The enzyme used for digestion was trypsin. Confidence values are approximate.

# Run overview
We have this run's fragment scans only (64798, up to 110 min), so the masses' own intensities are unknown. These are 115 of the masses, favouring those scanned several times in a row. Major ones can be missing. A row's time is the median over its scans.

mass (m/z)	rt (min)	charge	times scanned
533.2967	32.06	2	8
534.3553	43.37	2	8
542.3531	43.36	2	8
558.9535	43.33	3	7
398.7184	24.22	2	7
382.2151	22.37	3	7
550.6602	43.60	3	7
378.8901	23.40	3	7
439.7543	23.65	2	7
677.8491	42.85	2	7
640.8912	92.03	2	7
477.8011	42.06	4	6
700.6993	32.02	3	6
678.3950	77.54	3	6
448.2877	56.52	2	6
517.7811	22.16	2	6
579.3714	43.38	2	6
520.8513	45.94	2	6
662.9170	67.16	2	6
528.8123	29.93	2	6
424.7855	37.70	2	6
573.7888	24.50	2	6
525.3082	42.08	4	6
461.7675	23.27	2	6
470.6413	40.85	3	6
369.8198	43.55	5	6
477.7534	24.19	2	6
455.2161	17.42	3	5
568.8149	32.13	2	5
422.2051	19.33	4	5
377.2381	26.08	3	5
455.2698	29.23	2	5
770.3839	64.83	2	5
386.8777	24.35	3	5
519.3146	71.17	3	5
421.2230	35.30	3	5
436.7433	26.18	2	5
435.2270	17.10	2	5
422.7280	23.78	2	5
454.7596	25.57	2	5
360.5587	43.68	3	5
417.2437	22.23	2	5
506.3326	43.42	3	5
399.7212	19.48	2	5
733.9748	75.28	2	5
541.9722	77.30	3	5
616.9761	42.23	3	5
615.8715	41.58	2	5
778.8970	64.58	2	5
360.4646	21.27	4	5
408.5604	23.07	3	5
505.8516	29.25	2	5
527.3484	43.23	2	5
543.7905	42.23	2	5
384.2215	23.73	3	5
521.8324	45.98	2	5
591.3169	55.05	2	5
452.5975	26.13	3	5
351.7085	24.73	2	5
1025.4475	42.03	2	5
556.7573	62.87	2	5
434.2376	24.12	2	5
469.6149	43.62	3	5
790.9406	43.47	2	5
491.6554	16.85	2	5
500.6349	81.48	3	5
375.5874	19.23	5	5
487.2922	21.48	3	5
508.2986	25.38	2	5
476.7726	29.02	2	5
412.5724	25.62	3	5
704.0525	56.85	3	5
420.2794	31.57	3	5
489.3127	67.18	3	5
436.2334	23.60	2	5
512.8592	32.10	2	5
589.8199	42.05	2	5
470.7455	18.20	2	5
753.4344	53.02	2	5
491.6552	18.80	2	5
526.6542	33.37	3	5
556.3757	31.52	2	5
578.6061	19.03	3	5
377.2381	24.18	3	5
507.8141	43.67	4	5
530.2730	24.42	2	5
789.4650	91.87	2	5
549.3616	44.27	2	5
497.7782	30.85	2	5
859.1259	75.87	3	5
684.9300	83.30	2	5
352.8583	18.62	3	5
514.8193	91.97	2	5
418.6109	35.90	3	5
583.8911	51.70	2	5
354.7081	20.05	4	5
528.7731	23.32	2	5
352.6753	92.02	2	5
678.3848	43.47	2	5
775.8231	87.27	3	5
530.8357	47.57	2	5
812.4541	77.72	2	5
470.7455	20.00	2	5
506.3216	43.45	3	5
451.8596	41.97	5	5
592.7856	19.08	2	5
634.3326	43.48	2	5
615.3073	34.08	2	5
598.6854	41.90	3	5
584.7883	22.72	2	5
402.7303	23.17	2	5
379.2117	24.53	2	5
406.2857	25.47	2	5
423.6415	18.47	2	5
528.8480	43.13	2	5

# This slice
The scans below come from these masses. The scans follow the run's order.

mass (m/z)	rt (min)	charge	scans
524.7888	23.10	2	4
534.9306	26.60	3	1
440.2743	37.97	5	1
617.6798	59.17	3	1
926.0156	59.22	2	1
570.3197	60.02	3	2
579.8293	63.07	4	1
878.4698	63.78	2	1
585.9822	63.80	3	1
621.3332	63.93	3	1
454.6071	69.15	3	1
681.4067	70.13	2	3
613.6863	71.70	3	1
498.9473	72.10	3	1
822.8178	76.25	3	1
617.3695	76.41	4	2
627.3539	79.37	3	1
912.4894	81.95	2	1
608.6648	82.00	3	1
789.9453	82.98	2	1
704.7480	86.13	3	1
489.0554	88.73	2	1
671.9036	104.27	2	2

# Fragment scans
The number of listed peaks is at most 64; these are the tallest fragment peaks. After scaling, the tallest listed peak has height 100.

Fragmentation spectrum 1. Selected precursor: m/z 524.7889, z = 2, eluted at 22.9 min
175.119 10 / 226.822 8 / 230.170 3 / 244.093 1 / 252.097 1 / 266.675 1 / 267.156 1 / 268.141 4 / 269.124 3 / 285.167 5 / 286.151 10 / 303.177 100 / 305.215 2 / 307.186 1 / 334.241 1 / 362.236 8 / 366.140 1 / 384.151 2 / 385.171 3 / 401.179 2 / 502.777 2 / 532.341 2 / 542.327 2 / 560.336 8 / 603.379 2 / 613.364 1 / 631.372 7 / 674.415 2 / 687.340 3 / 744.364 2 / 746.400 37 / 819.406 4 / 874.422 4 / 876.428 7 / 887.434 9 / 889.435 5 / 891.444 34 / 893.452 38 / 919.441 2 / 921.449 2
Proposed peptide: (+304.21)-GPTADQR
Match confidence: 98%
Fragment annotation: y1 +R at 175.119, y2 +Q at 303.177, y6 at 687.340, b1 +(+304.21)-G at 362.236, b3 +PT at 560.336, b4 +A at 631.372, b5 +D at 746.400, y2-H2O at 285.167, y2-NH3 at 286.151, y3-NH3 at 401.179, b3-H2O at 542.327, b4-H2O at 613.364, a1 at 334.241, a3 at 532.341, a4 at 603.379, int(DQ) at 244.093, int(PTAD) at 385.171, whole tag at 305.215

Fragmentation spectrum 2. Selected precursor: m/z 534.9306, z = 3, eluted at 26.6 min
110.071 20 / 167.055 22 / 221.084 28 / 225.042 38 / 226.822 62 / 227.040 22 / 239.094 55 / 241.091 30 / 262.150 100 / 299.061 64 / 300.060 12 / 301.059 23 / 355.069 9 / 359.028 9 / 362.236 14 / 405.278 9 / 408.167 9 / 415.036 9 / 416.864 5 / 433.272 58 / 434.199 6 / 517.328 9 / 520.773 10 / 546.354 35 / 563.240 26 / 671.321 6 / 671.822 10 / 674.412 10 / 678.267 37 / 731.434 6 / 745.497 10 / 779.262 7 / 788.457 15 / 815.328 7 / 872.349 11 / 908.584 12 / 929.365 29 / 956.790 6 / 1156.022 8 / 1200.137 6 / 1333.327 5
Proposed peptide: (+304.21)-GALQGGHDEGDSR
Match confidence: 99%
Fragment annotation: y2 +SR at 262.150, y4 +GD at 434.199, y5 +E at 563.240, y6 +D at 678.267, y7 +H at 815.328, y7^2 at 408.167, y8 +G at 872.349, y9 +G at 929.365, b1 +(+304.21)-G at 362.236, b2 +A at 433.272, b3 +L at 546.354, b4 +Q at 674.412, b5 +G at 731.434, b6 +G at 788.457, b8^2 +HD at 520.773, b11^2 +EGD at 671.321, a2 at 405.278, immonium H at 110.071, b11^2 M+1 at 671.822

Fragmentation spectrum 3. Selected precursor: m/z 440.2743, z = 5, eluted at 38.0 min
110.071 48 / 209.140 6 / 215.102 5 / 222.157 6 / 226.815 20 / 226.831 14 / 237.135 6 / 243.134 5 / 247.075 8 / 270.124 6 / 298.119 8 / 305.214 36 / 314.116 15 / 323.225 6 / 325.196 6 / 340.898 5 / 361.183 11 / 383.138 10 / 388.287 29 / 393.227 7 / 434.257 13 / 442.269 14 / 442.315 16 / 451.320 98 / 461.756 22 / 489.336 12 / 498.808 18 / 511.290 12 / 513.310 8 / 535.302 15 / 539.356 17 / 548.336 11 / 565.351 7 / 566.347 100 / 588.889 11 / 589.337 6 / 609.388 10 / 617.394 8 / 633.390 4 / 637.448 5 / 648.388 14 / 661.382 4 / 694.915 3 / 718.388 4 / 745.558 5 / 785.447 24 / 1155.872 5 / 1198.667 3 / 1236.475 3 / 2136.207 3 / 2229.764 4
Proposed peptide: (+304.21)-ETLHHVVGHK(+304.21)K(+304.21)
Match confidence: 99%
Fragment annotation: y1 +K(+304.21) at 451.320, y2^2 +K(+304.21) at 442.315, y3^3 +H at 340.898, y4^2 +G at 539.356, y5^2 +V at 588.889, b1 +(+304.21)-E at 434.257, b2 +T at 535.302, b3 +L at 648.388, b4 +H at 785.447, b4^2 at 393.227, b5^2 +H at 461.756, b6^2 +V at 511.290, b8^2 +VG at 589.337, int(HV-CO) at 209.140, int(HV) at 237.135, immonium H at 110.071, whole tag at 305.214

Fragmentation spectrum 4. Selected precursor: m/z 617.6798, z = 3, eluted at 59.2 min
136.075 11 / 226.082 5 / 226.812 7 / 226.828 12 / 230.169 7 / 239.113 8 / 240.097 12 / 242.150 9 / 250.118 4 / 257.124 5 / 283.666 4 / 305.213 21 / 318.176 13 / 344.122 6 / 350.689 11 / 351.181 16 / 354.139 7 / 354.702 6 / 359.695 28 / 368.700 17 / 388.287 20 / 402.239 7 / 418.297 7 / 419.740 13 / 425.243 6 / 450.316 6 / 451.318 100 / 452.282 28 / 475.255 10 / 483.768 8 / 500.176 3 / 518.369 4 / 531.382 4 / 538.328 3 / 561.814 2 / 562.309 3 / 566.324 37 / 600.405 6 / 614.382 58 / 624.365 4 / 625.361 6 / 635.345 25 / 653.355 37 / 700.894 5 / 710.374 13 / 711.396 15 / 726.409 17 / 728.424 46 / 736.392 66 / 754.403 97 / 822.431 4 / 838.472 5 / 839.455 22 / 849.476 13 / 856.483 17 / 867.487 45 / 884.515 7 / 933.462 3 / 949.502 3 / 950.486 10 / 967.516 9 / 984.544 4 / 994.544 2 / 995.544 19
Proposed peptide: (+304.21)-FNSTLQQNYK(+304.21)
Match confidence: 99%
Fragment annotation: y1 +K(+304.21) at 451.318, y2 +Y at 614.382, y3 +N at 728.424, y4 +Q at 856.483, y5 +Q at 984.544, b1 +(+304.21)-F at 452.282, b2 +N at 566.324, b3 +S at 653.355, b4 +T at 754.403, b5 +L at 867.487, b6 +Q at 995.544, y3-NH3 at 711.396, y4-H2O at 838.472, y4-NH3 at 839.455, y5-NH3 at 967.516, b3-H2O at 635.345, b4-H2O at 736.392, b5-H2O at 849.476, a2 at 538.328, a3 at 625.361, a4 at 726.409, int(LQ) at 242.150, int(QQ) at 257.124, immonium Y at 136.075, whole tag at 305.213

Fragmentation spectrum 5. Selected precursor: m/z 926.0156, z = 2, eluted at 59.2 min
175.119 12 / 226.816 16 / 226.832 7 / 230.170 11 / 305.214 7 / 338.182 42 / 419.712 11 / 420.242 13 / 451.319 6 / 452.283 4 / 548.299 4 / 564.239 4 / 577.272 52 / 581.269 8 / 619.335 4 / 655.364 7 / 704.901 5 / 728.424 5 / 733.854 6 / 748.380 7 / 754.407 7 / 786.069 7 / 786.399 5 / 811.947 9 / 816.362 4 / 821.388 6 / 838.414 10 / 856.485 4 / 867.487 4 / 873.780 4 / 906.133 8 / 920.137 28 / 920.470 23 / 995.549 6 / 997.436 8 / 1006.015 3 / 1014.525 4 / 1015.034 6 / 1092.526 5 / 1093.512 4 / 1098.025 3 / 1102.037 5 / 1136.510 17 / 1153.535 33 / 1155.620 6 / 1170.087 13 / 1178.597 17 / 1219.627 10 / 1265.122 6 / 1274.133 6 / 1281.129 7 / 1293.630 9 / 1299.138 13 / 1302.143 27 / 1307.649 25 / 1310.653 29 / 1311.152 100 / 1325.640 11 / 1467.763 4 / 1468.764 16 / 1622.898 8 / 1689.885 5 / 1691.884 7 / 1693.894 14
The same neutral mass as scan 4, in a different charge state and at about the same time. Shared peaks include that scan's b1, b4, b5, b6, y1, y3 and y4.
Proposed peptide: (+304.21)-FNSTLQQNYK(+304.21)
Match confidence: 90%
Fragment annotation: y1 +K(+304.21) at 451.319, y3 +NY at 728.424, y4 +Q at 856.485, b1 +(+304.21)-F at 452.283, b4 +NST at 754.407, b5 +L at 867.487, b6 +Q at 995.549, b8-H2O at 1219.627, whole tag at 305.214
Likely also present: (+304.21)-DQAEK(+304.21)EVVDWETRNEYR, charge 3, m/z 925.81; its peaks: y1 at 175.119, y2 at 338.182, b2 at 548.299, y4 at 581.269, b3 at 619.335, b4 at 748.380, y6 at 838.414, y8 at 1153.535, b9 at 1622.898

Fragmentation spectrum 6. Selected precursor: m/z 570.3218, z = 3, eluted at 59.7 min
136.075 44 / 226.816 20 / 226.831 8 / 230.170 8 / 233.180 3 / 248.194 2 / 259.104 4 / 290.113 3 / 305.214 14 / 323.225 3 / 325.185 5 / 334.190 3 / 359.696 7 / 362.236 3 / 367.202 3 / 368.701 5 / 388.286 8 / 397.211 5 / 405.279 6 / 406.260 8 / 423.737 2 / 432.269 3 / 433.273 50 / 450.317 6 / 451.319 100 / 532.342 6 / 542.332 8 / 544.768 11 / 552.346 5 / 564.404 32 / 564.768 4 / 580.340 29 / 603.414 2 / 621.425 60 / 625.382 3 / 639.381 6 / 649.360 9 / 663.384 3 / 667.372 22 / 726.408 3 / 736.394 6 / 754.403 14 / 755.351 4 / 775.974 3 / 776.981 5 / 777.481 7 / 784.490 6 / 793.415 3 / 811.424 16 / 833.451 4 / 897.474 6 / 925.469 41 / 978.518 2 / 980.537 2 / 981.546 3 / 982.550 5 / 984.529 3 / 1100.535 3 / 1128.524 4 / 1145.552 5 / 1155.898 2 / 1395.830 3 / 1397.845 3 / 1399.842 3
Proposed peptide: (+304.21)-QFSSGNYGLK(+304.21)
Match confidence: 99%
Fragment annotation: y1 +K(+304.21) at 451.319, y2 +L at 564.404, y3 +G at 621.425, y4 +Y at 784.490, b1 +(+304.21)-Q at 433.273, b2 +F at 580.340, b3 +S at 667.372, b4 +S at 754.403, b5 +G at 811.424, b6 +N at 925.469, b8 +YG at 1145.552, y3-H2O at 603.414, b3-H2O at 649.360, b4-H2O at 736.394, b5-H2O at 793.415, b8-NH3 at 1128.524, a1 at 405.279, a2 at 552.346, a3 at 639.381, a4 at 726.408, a6 at 897.474, int(SGN) at 259.104, immonium Y at 136.075, whole tag at 305.214

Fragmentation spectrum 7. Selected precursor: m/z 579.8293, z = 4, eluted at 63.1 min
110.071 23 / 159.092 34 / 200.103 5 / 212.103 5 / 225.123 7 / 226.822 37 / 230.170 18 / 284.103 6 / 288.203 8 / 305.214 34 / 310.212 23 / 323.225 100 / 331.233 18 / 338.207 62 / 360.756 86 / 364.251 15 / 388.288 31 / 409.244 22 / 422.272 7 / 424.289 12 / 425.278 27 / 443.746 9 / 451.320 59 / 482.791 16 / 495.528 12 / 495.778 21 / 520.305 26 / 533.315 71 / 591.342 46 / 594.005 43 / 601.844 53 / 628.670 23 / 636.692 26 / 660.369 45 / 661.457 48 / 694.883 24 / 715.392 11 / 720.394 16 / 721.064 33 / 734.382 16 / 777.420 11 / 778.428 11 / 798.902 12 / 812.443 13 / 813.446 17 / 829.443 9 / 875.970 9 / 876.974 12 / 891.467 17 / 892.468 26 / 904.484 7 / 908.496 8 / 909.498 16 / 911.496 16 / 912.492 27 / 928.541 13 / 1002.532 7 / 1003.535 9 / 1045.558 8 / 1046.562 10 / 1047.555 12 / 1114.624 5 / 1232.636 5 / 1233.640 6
Proposed peptide: (+304.21)-QLIAQ(-17.03)SWHTDEIRK(+304.21)
Match confidence: 45%
Could also be: (+304.21)-Q(-17.03)LIAQSWHTDEIRK(+304.21) [25%]
Fragment annotation (best match): y1 +K(+304.21) at 451.320, y3^2 +IR at 360.756, y4^2 +E at 425.278, y5^2 +D at 482.791, y6^2 +T at 533.315, y7^2 +H at 601.844, y8^2 +W at 694.883, b6 at 928.541, b7 +W at 1114.624, b10^2 +HTD at 734.382, b11^2 +E at 798.902, y12-H2O^2 at 876.974, int(LIAQ(-17.03)) at 409.244, immonium H at 110.071, immonium W at 159.092, whole tag at 305.214

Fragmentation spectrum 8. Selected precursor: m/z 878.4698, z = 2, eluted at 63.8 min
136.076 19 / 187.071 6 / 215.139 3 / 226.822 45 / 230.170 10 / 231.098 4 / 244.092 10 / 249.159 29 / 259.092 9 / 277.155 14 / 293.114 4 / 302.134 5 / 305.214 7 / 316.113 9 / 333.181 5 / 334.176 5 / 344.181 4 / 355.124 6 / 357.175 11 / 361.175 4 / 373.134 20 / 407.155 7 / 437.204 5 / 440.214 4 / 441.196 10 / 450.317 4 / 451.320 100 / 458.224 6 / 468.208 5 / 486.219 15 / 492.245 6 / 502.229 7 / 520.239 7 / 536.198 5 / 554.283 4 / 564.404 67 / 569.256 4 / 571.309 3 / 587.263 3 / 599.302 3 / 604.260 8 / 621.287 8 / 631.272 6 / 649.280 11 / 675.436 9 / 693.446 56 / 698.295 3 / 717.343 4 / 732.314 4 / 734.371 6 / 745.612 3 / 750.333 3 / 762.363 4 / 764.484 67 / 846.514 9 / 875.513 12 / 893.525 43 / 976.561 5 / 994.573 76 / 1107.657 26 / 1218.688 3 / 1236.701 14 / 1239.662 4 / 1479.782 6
Proposed peptide: YLGGEELTEAEIK(+304.21)
Match confidence: 99%
Fragment annotation: y1 +K(+304.21) at 451.320, y2 +I at 564.404, y3 +E at 693.446, y4 +A at 764.484, y5 +E at 893.525, y6 +T at 994.573, y7 +L at 1107.657, y8 +E at 1236.701, y11 +GGE at 1479.782, b2 +YL at 277.155, b3 +G at 334.176, b5 +GE at 520.239, b6 +E at 649.280, b7 +L at 762.363, y3-H2O at 675.436, y5-H2O at 875.513, y6-H2O at 976.561, y8-H2O at 1218.688, b5-H2O at 502.229, b6-H2O at 631.272, a2 at 249.159, a5 at 492.245, a6 at 621.287, a7 at 734.371, int(GE) at 187.071, int(LT) at 215.139, int(TE) at 231.098, int(GGE) at 244.092, int(EE) at 259.092, int(TEA) at 302.134, int(GEE) at 316.113, int(ELT) at 344.181, int(LGGE) at 357.175, int(GGEE) at 373.134, immonium Y at 136.076, whole tag at 305.214

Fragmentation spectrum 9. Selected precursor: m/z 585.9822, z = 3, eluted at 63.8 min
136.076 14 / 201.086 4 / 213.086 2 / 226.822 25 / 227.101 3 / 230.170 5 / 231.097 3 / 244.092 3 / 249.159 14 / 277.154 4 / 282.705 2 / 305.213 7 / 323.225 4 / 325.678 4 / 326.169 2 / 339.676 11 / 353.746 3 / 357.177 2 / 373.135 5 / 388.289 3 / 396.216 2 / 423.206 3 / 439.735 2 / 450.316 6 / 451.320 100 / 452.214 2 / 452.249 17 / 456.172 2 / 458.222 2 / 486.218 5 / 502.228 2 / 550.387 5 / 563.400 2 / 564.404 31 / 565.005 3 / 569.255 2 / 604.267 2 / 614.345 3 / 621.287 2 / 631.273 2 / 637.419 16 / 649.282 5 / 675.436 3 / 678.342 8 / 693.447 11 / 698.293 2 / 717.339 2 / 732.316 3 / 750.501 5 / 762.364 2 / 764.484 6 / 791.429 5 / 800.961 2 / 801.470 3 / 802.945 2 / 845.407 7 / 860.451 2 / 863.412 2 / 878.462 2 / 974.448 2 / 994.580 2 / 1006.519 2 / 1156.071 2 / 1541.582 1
Same neutral mass as scan 8, in a different charge state and at about the same time. Shared peaks include scan 8's b2, b6, b7, y1, y2, y3, y4 and y6.
Proposed peptide: YLGGEELTEAEIK(+304.21)
Match confidence: 99%
Fragment annotation: y1 +K(+304.21) at 451.320, y2 +I at 564.404, y2^2 at 282.705, y3 +E at 693.447, y4 +A at 764.484, y6 +TE at 994.580, b2 +YL at 277.154, b6 at 649.282, b7 +L at 762.364, b8 +T at 863.412, y3-H2O at 675.436, b5-H2O at 502.228, b6-H2O at 631.273, b8-H2O at 845.407, b9-H2O at 974.448, a2 at 249.159, a6 at 621.287, int(EA) at 201.086, int(TE-H2O) at 213.086, int(TE) at 231.097, int(GGE) at 244.092, int(LGGE) at 357.177, int(GGEE) at 373.135, immonium Y at 136.076, whole tag at 305.213

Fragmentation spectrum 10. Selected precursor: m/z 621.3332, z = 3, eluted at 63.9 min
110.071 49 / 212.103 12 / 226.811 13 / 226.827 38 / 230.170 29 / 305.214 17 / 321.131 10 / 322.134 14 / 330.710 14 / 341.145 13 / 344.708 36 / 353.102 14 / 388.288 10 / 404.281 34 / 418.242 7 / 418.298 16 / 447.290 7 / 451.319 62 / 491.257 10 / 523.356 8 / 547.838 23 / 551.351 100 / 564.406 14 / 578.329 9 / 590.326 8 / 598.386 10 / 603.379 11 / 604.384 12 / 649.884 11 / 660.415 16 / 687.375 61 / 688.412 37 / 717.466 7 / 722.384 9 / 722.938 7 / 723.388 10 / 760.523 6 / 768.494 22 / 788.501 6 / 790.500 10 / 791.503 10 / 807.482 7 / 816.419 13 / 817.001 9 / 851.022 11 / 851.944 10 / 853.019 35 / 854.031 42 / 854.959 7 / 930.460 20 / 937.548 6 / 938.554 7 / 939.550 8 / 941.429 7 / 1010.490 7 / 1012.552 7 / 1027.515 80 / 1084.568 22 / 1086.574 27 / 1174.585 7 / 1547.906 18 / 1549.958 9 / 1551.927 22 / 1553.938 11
Proposed peptide: (+304.21)-VFHFPNEPVSQTR
Match confidence: 99%
Fragment annotation: y4 at 491.257, y5 +V at 590.326, y6 +P at 687.375, y7 +E at 816.419, y8 +N at 930.460, y9 +P at 1027.515, y10 +F at 1174.585, b1 +(+304.21)-V at 404.281, b2 +F at 551.351, b3 +H at 688.412, b3^2 at 344.708, b4^2 +F at 418.242, y9-NH3 at 1010.490, a2 at 523.356, a3 at 660.415, int(PN) at 212.103, int(PNE) at 341.145, immonium H at 110.071, whole tag at 305.214

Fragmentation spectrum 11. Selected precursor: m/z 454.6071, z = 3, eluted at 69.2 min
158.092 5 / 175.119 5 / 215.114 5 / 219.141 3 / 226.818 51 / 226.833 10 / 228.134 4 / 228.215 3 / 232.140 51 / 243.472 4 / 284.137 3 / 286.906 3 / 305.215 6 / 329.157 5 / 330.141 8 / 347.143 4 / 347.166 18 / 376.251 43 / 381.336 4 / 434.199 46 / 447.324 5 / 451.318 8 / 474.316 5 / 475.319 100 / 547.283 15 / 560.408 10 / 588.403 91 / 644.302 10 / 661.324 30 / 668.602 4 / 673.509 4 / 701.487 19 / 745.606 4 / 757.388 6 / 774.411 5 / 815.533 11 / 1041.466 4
Proposed peptide: (+304.21)-AVLLNLSN(+0.98)GR
Match confidence: 99%
Fragment annotation: y1 +R at 175.119, y2 +G at 232.140, y3 +N(+0.98) at 347.166, y4 +S at 434.199, y5 +L at 547.283, y6 +N at 661.324, y7 +L at 774.411, b1 +(+304.21)-A at 376.251, b2 +V at 475.319, b3 +L at 588.403, b4 +L at 701.487, b5 +N at 815.533, y1-NH3 at 158.092, y2-NH3 at 215.114, y3-H2O at 329.157, y3-NH3 at 330.141, y6-NH3 at 644.302, y7-NH3 at 757.388, a2 at 447.324, a3 at 560.408, int(LN) at 228.134, whole tag at 305.215

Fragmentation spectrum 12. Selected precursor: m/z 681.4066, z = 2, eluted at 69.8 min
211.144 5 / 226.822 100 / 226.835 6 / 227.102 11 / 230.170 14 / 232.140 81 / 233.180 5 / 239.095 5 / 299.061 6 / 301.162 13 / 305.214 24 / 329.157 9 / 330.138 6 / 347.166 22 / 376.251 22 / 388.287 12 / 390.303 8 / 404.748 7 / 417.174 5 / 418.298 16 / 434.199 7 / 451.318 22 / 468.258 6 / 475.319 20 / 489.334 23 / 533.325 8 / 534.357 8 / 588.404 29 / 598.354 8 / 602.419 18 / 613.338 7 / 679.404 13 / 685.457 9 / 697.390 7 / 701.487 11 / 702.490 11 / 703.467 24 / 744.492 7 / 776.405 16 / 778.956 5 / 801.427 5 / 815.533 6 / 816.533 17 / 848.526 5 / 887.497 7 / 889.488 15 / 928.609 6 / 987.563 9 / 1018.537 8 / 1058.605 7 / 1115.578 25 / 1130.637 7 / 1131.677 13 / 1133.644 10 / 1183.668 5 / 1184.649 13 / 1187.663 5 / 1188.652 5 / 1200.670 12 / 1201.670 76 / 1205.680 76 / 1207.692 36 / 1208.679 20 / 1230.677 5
Same neutral mass as scan 11, in a different charge state. Recurring here: scan 11's b1, b2, b3, b4, b5, y2, y3 and y4.
Proposed peptide: (+304.21)-AVLLNLSN(+0.98)GR
Match confidence: 99%
Fragment annotation: y2 +GR at 232.140, y3 +N(+0.98) at 347.166, y4 +S at 434.199, y8 at 887.497, b1 +(+304.21)-A at 376.251, b2 +V at 475.319, b3 +L at 588.404, b4 +L at 701.487, b5 +N at 815.533, b6 +L at 928.609, y3-H2O at 329.157, y3-NH3 at 330.138, y4-NH3 at 417.174, whole tag at 305.214

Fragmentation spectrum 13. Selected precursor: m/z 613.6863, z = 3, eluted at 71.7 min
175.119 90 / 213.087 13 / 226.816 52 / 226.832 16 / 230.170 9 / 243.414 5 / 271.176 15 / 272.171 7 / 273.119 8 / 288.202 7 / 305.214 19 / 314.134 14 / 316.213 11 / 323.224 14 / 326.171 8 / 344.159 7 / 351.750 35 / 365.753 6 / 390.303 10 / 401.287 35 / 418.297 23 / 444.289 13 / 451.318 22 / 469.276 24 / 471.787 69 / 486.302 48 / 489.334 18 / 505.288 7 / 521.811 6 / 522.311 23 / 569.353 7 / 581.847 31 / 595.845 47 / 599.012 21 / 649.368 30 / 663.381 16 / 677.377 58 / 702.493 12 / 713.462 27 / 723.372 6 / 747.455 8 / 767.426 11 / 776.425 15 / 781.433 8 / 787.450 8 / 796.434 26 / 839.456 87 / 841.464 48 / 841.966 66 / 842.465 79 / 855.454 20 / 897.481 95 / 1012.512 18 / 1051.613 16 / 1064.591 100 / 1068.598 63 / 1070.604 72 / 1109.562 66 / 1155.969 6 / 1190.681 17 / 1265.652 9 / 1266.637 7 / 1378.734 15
Proposed peptide: (+304.21)-RLGVPDTFYPTLR
Match confidence: 99%
Fragment annotation: y1 +R at 175.119, y2 +L at 288.202, y4 +PT at 486.302, y5 +Y at 649.368, y6 +F at 796.434, y7 +T at 897.481, y8 +D at 1012.512, y9 +P at 1109.562, y11 +GV at 1265.652, y12 +L at 1378.734, b3^2 +(+304.21)-RLG at 316.213, b6^2 +VPD at 471.787, b7^2 +T at 522.311, b8 +F at 1190.681, b8^2 at 595.845, b9^2 +Y at 677.377, b11^2 +PT at 776.425, y2-NH3 at 271.176, y4-NH3 at 469.276, b4-NH3 at 713.462, b11-H2O^2 at 767.426, int(PD) at 213.087, int(PDT) at 314.134, whole tag at 305.214

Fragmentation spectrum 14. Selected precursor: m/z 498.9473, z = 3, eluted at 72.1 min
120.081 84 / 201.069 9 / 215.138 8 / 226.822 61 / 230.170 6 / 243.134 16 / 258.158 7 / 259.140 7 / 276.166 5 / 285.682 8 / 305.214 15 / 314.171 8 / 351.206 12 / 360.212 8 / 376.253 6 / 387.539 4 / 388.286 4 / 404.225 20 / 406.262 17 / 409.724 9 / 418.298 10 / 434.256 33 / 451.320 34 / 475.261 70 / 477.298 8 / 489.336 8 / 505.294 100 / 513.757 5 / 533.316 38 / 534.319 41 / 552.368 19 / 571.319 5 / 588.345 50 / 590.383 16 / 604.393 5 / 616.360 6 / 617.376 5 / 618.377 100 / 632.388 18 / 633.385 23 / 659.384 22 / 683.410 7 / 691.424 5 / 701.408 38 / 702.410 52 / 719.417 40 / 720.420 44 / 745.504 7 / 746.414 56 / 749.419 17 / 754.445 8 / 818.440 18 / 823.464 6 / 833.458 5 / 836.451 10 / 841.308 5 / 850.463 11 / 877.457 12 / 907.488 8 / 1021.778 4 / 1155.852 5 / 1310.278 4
Proposed peptide: (+304.21)-EALMSALAQTR
Match confidence: 99%
Fragment annotation: y2 +TR at 276.166, y3 +Q at 404.225, y4 +A at 475.261, y5 +L at 588.345, y6 +A at 659.384, y7 +S at 746.414, y8 +M at 877.457, b1 +(+304.21)-E at 434.256, b2 +A at 505.294, b3 +L at 618.377, b4 +M at 749.419, b5 +S at 836.451, b6 +A at 907.488, y2-H2O at 258.158, y2-NH3 at 259.140, y5-NH3 at 571.319, b5-H2O at 818.440, a1 at 406.262, a2 at 477.298, a3 at 590.383, whole tag at 305.214

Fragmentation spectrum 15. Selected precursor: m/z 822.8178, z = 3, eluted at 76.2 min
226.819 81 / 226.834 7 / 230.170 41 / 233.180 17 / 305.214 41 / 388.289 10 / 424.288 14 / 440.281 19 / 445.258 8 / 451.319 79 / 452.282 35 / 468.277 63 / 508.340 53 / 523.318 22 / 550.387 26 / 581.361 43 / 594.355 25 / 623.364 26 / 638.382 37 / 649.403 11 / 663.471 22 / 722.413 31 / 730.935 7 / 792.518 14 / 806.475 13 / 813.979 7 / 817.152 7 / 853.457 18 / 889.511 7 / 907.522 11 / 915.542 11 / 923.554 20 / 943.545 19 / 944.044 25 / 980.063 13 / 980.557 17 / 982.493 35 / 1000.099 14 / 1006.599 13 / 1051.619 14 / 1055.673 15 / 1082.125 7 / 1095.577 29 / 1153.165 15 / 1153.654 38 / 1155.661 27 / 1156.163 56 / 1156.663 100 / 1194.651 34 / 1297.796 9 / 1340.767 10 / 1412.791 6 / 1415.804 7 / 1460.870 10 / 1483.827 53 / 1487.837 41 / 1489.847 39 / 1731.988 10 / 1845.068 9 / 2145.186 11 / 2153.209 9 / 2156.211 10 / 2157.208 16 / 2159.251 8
Proposed peptide: (+304.21)-YLGPATVYEIK(+304.21)DGK(+304.21)
Match confidence: 99%
Fragment annotation: y1 +K(+304.21) at 451.319, y2 +G at 508.340, y3 +D at 623.364, y4 +K(+304.21) at 1055.673, y6 +EI at 1297.796, y6^2 at 649.403, y7 +Y at 1460.870, y7^2 at 730.935, y10 +ATV at 1731.988, y12^2 +GP at 943.545, y13^2 +L at 1000.099, b1 +(+304.21)-Y at 468.277, b2 +L at 581.361, b3 +G at 638.382, b5 +PA at 806.475, b6 +T at 907.522, b7 +V at 1006.599, b12^2 at 980.063, y7-NH3^2 at 722.413, b6-H2O at 889.511, a1 at 440.281, precursor-NH3^3 at 817.152, whole tag at 305.214, y12^2 M+1 at 944.044, b12^2 M+1 at 980.557
Likely also present: (+304.21)-FAAQMELVK(+304.21), charge 2, m/z 822.99; its peaks: b2 at 523.318, y2 at 550.387, b3 at 594.355, y3 at 663.471, y4 at 792.518, b5 at 853.457, y5 at 923.554, b6 at 982.493, y6 at 1051.619, b7 at 1095.577, b8 at 1194.651

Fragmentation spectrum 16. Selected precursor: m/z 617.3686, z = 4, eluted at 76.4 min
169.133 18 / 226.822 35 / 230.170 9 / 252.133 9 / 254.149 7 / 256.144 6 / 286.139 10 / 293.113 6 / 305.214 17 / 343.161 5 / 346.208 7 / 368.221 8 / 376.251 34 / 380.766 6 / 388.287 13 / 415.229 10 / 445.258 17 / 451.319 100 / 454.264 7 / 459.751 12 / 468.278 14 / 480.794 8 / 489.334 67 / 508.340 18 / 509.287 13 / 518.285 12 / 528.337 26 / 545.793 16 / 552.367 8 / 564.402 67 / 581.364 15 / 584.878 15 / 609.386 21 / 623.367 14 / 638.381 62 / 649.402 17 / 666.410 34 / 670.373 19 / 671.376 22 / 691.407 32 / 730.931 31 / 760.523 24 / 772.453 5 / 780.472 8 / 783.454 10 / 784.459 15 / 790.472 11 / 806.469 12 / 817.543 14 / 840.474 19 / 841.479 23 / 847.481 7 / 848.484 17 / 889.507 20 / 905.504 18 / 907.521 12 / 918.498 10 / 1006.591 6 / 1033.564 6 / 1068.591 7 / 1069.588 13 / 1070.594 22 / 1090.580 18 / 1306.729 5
Same neutral mass as scan 15, in a different charge state and at about the same time. Shared peaks include that scan's b5, b6, b7, y1, y2, y3, y6^2 and y7^2.
Proposed peptide: (+304.21)-YLGPATVYEIK(+304.21)DGK(+304.21)
Match confidence: 99%
Fragment annotation: y1 +K(+304.21) at 451.319, y2 +G at 508.340, y3 +D at 623.367, y4^2 +K(+304.21) at 528.337, y5^2 +I at 584.878, y6^2 +E at 649.402, y7^2 +Y at 730.931, y8^2 +V at 780.472, b1 +(+304.21)-Y at 468.278, b2 +L at 581.364, b3 +G at 638.381, b5 +PA at 806.469, b6 +T at 907.521, b7 +V at 1006.591, b6-H2O at 889.507, whole tag at 305.214
Likely also present: (+304.21)-TYTIGLDLGGTK(+304.21), charge 3, m/z 616.36; its peaks: y2 at 552.367, y3 at 609.386, y4 at 666.410, b3 at 670.373, b4 at 783.454, b5 at 840.474, b7 at 1068.591

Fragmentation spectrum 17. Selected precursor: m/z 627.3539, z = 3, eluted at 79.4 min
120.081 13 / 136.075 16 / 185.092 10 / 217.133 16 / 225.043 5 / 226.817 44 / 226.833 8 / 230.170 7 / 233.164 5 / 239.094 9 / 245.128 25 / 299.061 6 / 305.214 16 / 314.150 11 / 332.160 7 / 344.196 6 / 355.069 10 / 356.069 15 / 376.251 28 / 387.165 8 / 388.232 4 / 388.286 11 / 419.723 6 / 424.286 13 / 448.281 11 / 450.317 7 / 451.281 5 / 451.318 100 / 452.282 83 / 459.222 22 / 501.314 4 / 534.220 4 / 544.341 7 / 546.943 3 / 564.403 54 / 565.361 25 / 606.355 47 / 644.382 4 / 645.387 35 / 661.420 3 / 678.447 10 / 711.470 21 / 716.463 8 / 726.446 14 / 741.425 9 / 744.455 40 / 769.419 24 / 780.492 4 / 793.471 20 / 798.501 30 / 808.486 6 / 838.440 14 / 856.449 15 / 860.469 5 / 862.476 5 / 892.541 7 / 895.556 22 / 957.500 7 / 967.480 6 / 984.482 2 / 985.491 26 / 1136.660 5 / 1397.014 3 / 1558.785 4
Proposed peptide: (+304.21)-FPGYSEPSFIK(+304.21)
Match confidence: 99%
Fragment annotation: y1 +K(+304.21) at 451.318, y2 +I at 564.403, y3 +F at 711.470, y4 +S at 798.501, y5 +P at 895.556, y5^2 at 448.281, b1 +(+304.21)-F at 452.282, b3 +PG at 606.355, b4 +Y at 769.419, b5 +S at 856.449, b6 +E at 985.491, y4-H2O at 780.492, b5-H2O at 838.440, b6-H2O at 967.480, a1 at 424.286, a4 at 741.425, a6 at 957.500, int(PS) at 185.092, int(PSF-H2O) at 314.150, int(PSF) at 332.160, int(PGYSE) at 534.220, immonium F at 120.081, immonium Y at 136.075, whole tag at 305.214

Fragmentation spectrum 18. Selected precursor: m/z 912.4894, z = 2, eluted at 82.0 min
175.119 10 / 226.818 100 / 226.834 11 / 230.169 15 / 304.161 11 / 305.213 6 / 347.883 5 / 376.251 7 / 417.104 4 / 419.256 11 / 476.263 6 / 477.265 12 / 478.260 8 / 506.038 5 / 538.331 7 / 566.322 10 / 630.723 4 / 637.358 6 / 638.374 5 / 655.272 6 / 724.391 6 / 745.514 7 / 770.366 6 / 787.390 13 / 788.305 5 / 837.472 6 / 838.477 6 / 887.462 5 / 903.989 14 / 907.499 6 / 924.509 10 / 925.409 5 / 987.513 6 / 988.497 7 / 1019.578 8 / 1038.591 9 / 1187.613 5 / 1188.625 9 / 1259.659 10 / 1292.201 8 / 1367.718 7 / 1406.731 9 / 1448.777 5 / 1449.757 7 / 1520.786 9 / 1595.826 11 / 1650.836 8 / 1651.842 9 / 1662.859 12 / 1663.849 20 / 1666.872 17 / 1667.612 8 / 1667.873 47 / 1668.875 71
Proposed peptide: (+304.21)-NFASLSLPGLSEER
Match confidence: 90%
Fragment annotation: y1 +R at 175.119, y2 +E at 304.161, y7 at 787.390, y9 +SL at 987.513, y11 +SL at 1187.613, b1 +(+304.21)-N at 419.256, b2 +F at 566.322, b3 +A at 637.358, b4 +S at 724.391, b5 +L at 837.472, b6 +S at 924.509, y7-NH3 at 770.366, b7-H2O at 1019.578, a2 at 538.331, precursor-NH3^2 at 903.989, whole tag at 305.213, b5 M+1 at 838.477

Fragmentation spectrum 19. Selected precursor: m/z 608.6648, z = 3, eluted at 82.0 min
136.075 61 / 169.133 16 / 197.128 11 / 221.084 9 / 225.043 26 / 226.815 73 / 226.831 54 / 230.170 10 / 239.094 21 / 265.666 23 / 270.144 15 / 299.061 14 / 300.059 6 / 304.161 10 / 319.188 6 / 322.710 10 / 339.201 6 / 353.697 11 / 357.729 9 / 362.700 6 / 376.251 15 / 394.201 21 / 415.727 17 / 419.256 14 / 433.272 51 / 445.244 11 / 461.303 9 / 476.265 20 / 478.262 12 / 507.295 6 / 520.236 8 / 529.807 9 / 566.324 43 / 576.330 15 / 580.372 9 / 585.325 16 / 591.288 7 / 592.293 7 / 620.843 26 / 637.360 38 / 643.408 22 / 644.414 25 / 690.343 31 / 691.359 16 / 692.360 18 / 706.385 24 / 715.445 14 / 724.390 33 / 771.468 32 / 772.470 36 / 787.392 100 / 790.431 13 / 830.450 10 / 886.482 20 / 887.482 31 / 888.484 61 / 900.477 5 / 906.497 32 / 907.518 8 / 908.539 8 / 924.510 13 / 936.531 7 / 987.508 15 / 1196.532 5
The same neutral mass as scan 18, in a different charge state and at about the same time. Shared peaks include scan 18's b1, b2, b3, b4, b6, y2, y7 and y9.
Proposed peptide: (+304.21)-NFASLSLPGLSEER
Match confidence: 99%
Fragment annotation: y2 +ER at 304.161, y4 +SE at 520.236, y6 +GL at 690.343, y7 +P at 787.392, y7^2 at 394.201, y8 +L at 900.477, y9 +S at 987.508, b1 +(+304.21)-N at 419.256, b2 +F at 566.324, b3 +A at 637.360, b4 +S at 724.390, b6 +LS at 924.510, b4-H2O at 706.385, b6-H2O at 906.497
Likely also present: (+304.21)-AGPLAGYPVVDMGIR, charge 3, m/z 607.34; its peaks: b2 at 433.272, y4 at 476.265, y5 at 591.288, b4 at 643.408, b6 at 771.468, y8 at 886.482

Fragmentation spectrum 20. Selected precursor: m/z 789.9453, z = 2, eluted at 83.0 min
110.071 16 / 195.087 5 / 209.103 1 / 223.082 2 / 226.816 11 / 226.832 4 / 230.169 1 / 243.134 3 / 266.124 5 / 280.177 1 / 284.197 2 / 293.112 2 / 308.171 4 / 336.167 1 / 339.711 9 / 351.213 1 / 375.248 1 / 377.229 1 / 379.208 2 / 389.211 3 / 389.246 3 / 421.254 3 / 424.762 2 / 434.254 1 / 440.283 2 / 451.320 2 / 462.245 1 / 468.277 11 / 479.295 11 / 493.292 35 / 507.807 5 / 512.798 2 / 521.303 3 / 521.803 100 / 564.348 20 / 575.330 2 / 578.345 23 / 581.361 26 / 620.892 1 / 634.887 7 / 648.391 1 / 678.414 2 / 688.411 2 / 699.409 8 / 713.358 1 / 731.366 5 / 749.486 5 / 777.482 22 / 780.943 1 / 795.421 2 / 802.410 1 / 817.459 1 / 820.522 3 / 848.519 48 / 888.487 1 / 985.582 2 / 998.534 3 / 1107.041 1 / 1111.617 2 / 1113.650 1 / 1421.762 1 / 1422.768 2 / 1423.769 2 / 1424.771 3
Proposed peptide: (+304.21)-YLPVAHGILEY
Match confidence: 99%
Fragment annotation: y6 at 731.366, y7 +A at 802.410, y9 +PV at 998.534, y10 +L at 1111.617, b1 +(+304.21)-Y at 468.277, b2 +L at 581.361, b3 +P at 678.414, b4 +V at 777.482, b5 +A at 848.519, b6 +H at 985.582, b6^2 at 493.292, b7^2 +G at 521.803, b8^2 +I at 578.345, b9^2 +L at 634.887, b10^2 +E at 699.409, y2-H2O at 293.112, y6-H2O at 713.358, b7-H2O^2 at 512.798, a1 at 440.283, a4 at 749.486, a5 at 820.522, precursor-H2O^2 at 780.943, int(HG) at 195.087, int(AH) at 209.103, int(LE) at 243.134, int(AHG) at 266.124, int(GIL) at 284.197, int(VAH) at 308.171, int(AHGI) at 379.208, int(HGIL) at 421.254, int(PVAHG) at 462.245, int(PVAHGI) at 575.330, immonium H at 110.071

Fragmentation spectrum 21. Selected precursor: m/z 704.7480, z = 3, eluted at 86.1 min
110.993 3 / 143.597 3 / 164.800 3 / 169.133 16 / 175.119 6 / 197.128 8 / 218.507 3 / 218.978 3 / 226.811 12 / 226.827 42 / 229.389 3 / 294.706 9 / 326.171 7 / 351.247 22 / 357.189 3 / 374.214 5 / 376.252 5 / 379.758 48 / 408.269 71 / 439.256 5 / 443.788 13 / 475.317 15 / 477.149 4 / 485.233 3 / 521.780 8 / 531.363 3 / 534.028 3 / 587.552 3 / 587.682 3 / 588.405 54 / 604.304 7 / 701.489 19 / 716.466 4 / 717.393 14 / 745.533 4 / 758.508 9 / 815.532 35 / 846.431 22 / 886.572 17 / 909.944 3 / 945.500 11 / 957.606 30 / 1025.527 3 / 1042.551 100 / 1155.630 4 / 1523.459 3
Proposed peptide: (+304.21)-AVLLGGAAIPVELTEQAR
Match confidence: 99%
Fragment annotation: y1 +R at 175.119, y3 +QA at 374.214, y5 +TE at 604.304, y6 +L at 717.393, y7 +E at 846.431, y8 +V at 945.500, y9 +P at 1042.551, y9^2 at 521.780, y10 +I at 1155.630, b1 +(+304.21)-A at 376.252, b2 +V at 475.317, b3 +L at 588.405, b4 +L at 701.489, b5 +G at 758.508, b6 +G at 815.532, b7 +A at 886.572, b8 +A at 957.606, y3-NH3 at 357.189, y9-NH3 at 1025.527, int(PV-CO) at 169.133, int(PV) at 197.128, int(PVE) at 326.171, int(IPVE) at 439.256

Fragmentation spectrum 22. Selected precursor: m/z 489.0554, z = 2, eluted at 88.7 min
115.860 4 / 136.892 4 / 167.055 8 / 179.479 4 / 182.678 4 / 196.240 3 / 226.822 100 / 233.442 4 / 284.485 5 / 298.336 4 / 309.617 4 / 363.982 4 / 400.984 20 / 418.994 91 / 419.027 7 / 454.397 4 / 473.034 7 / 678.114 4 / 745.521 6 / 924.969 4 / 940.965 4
Proposed peptide: no reliable match

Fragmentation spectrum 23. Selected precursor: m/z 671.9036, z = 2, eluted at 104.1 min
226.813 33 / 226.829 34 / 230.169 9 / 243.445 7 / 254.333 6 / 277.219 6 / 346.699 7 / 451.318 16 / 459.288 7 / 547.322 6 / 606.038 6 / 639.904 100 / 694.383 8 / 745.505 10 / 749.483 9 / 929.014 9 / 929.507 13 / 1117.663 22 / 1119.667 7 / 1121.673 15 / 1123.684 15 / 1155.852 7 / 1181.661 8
Proposed peptide: not identified

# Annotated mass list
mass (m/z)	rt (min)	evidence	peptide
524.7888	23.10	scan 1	(+304.21)-GPTADQR
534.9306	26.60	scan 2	(+304.21)-GALQGGHDEGDSR
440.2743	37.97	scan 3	(+304.21)-ETLHHVVGHK(+304.21)K(+304.21)
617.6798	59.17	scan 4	(+304.21)-FNSTLQQNYK(+304.21)
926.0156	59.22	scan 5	(+304.21)-FNSTLQQNYK(+304.21)
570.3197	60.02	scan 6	(+304.21)-QFSSGNYGLK(+304.21)
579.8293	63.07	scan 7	(+304.21)-QLIAQ(-17.03)SWHTDEIRK(+304.21) (only a guess)
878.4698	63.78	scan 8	YLGGEELTEAEIK(+304.21)
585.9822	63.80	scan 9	YLGGEELTEAEIK(+304.21)
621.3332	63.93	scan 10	(+304.21)-VFHFPNEPVSQTR
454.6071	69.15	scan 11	(+304.21)-AVLLNLSN(+0.98)GR
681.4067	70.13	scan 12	(+304.21)-AVLLNLSN(+0.98)GR
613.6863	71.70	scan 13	(+304.21)-RLGVPDTFYPTLR
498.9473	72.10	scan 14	(+304.21)-EALMSALAQTR
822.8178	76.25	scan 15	(+304.21)-YLGPATVYEIK(+304.21)DGK(+304.21)
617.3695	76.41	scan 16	(+304.21)-YLGPATVYEIK(+304.21)DGK(+304.21)
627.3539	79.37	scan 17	(+304.21)-FPGYSEPSFIK(+304.21)
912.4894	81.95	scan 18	(+304.21)-NFASLSLPGLSEER
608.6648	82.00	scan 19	(+304.21)-NFASLSLPGLSEER
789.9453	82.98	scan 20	(+304.21)-YLPVAHGILEY
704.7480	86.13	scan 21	(+304.21)-AVLLGGAAIPVELTEQAR
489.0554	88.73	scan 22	not assigned
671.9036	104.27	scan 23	not assigned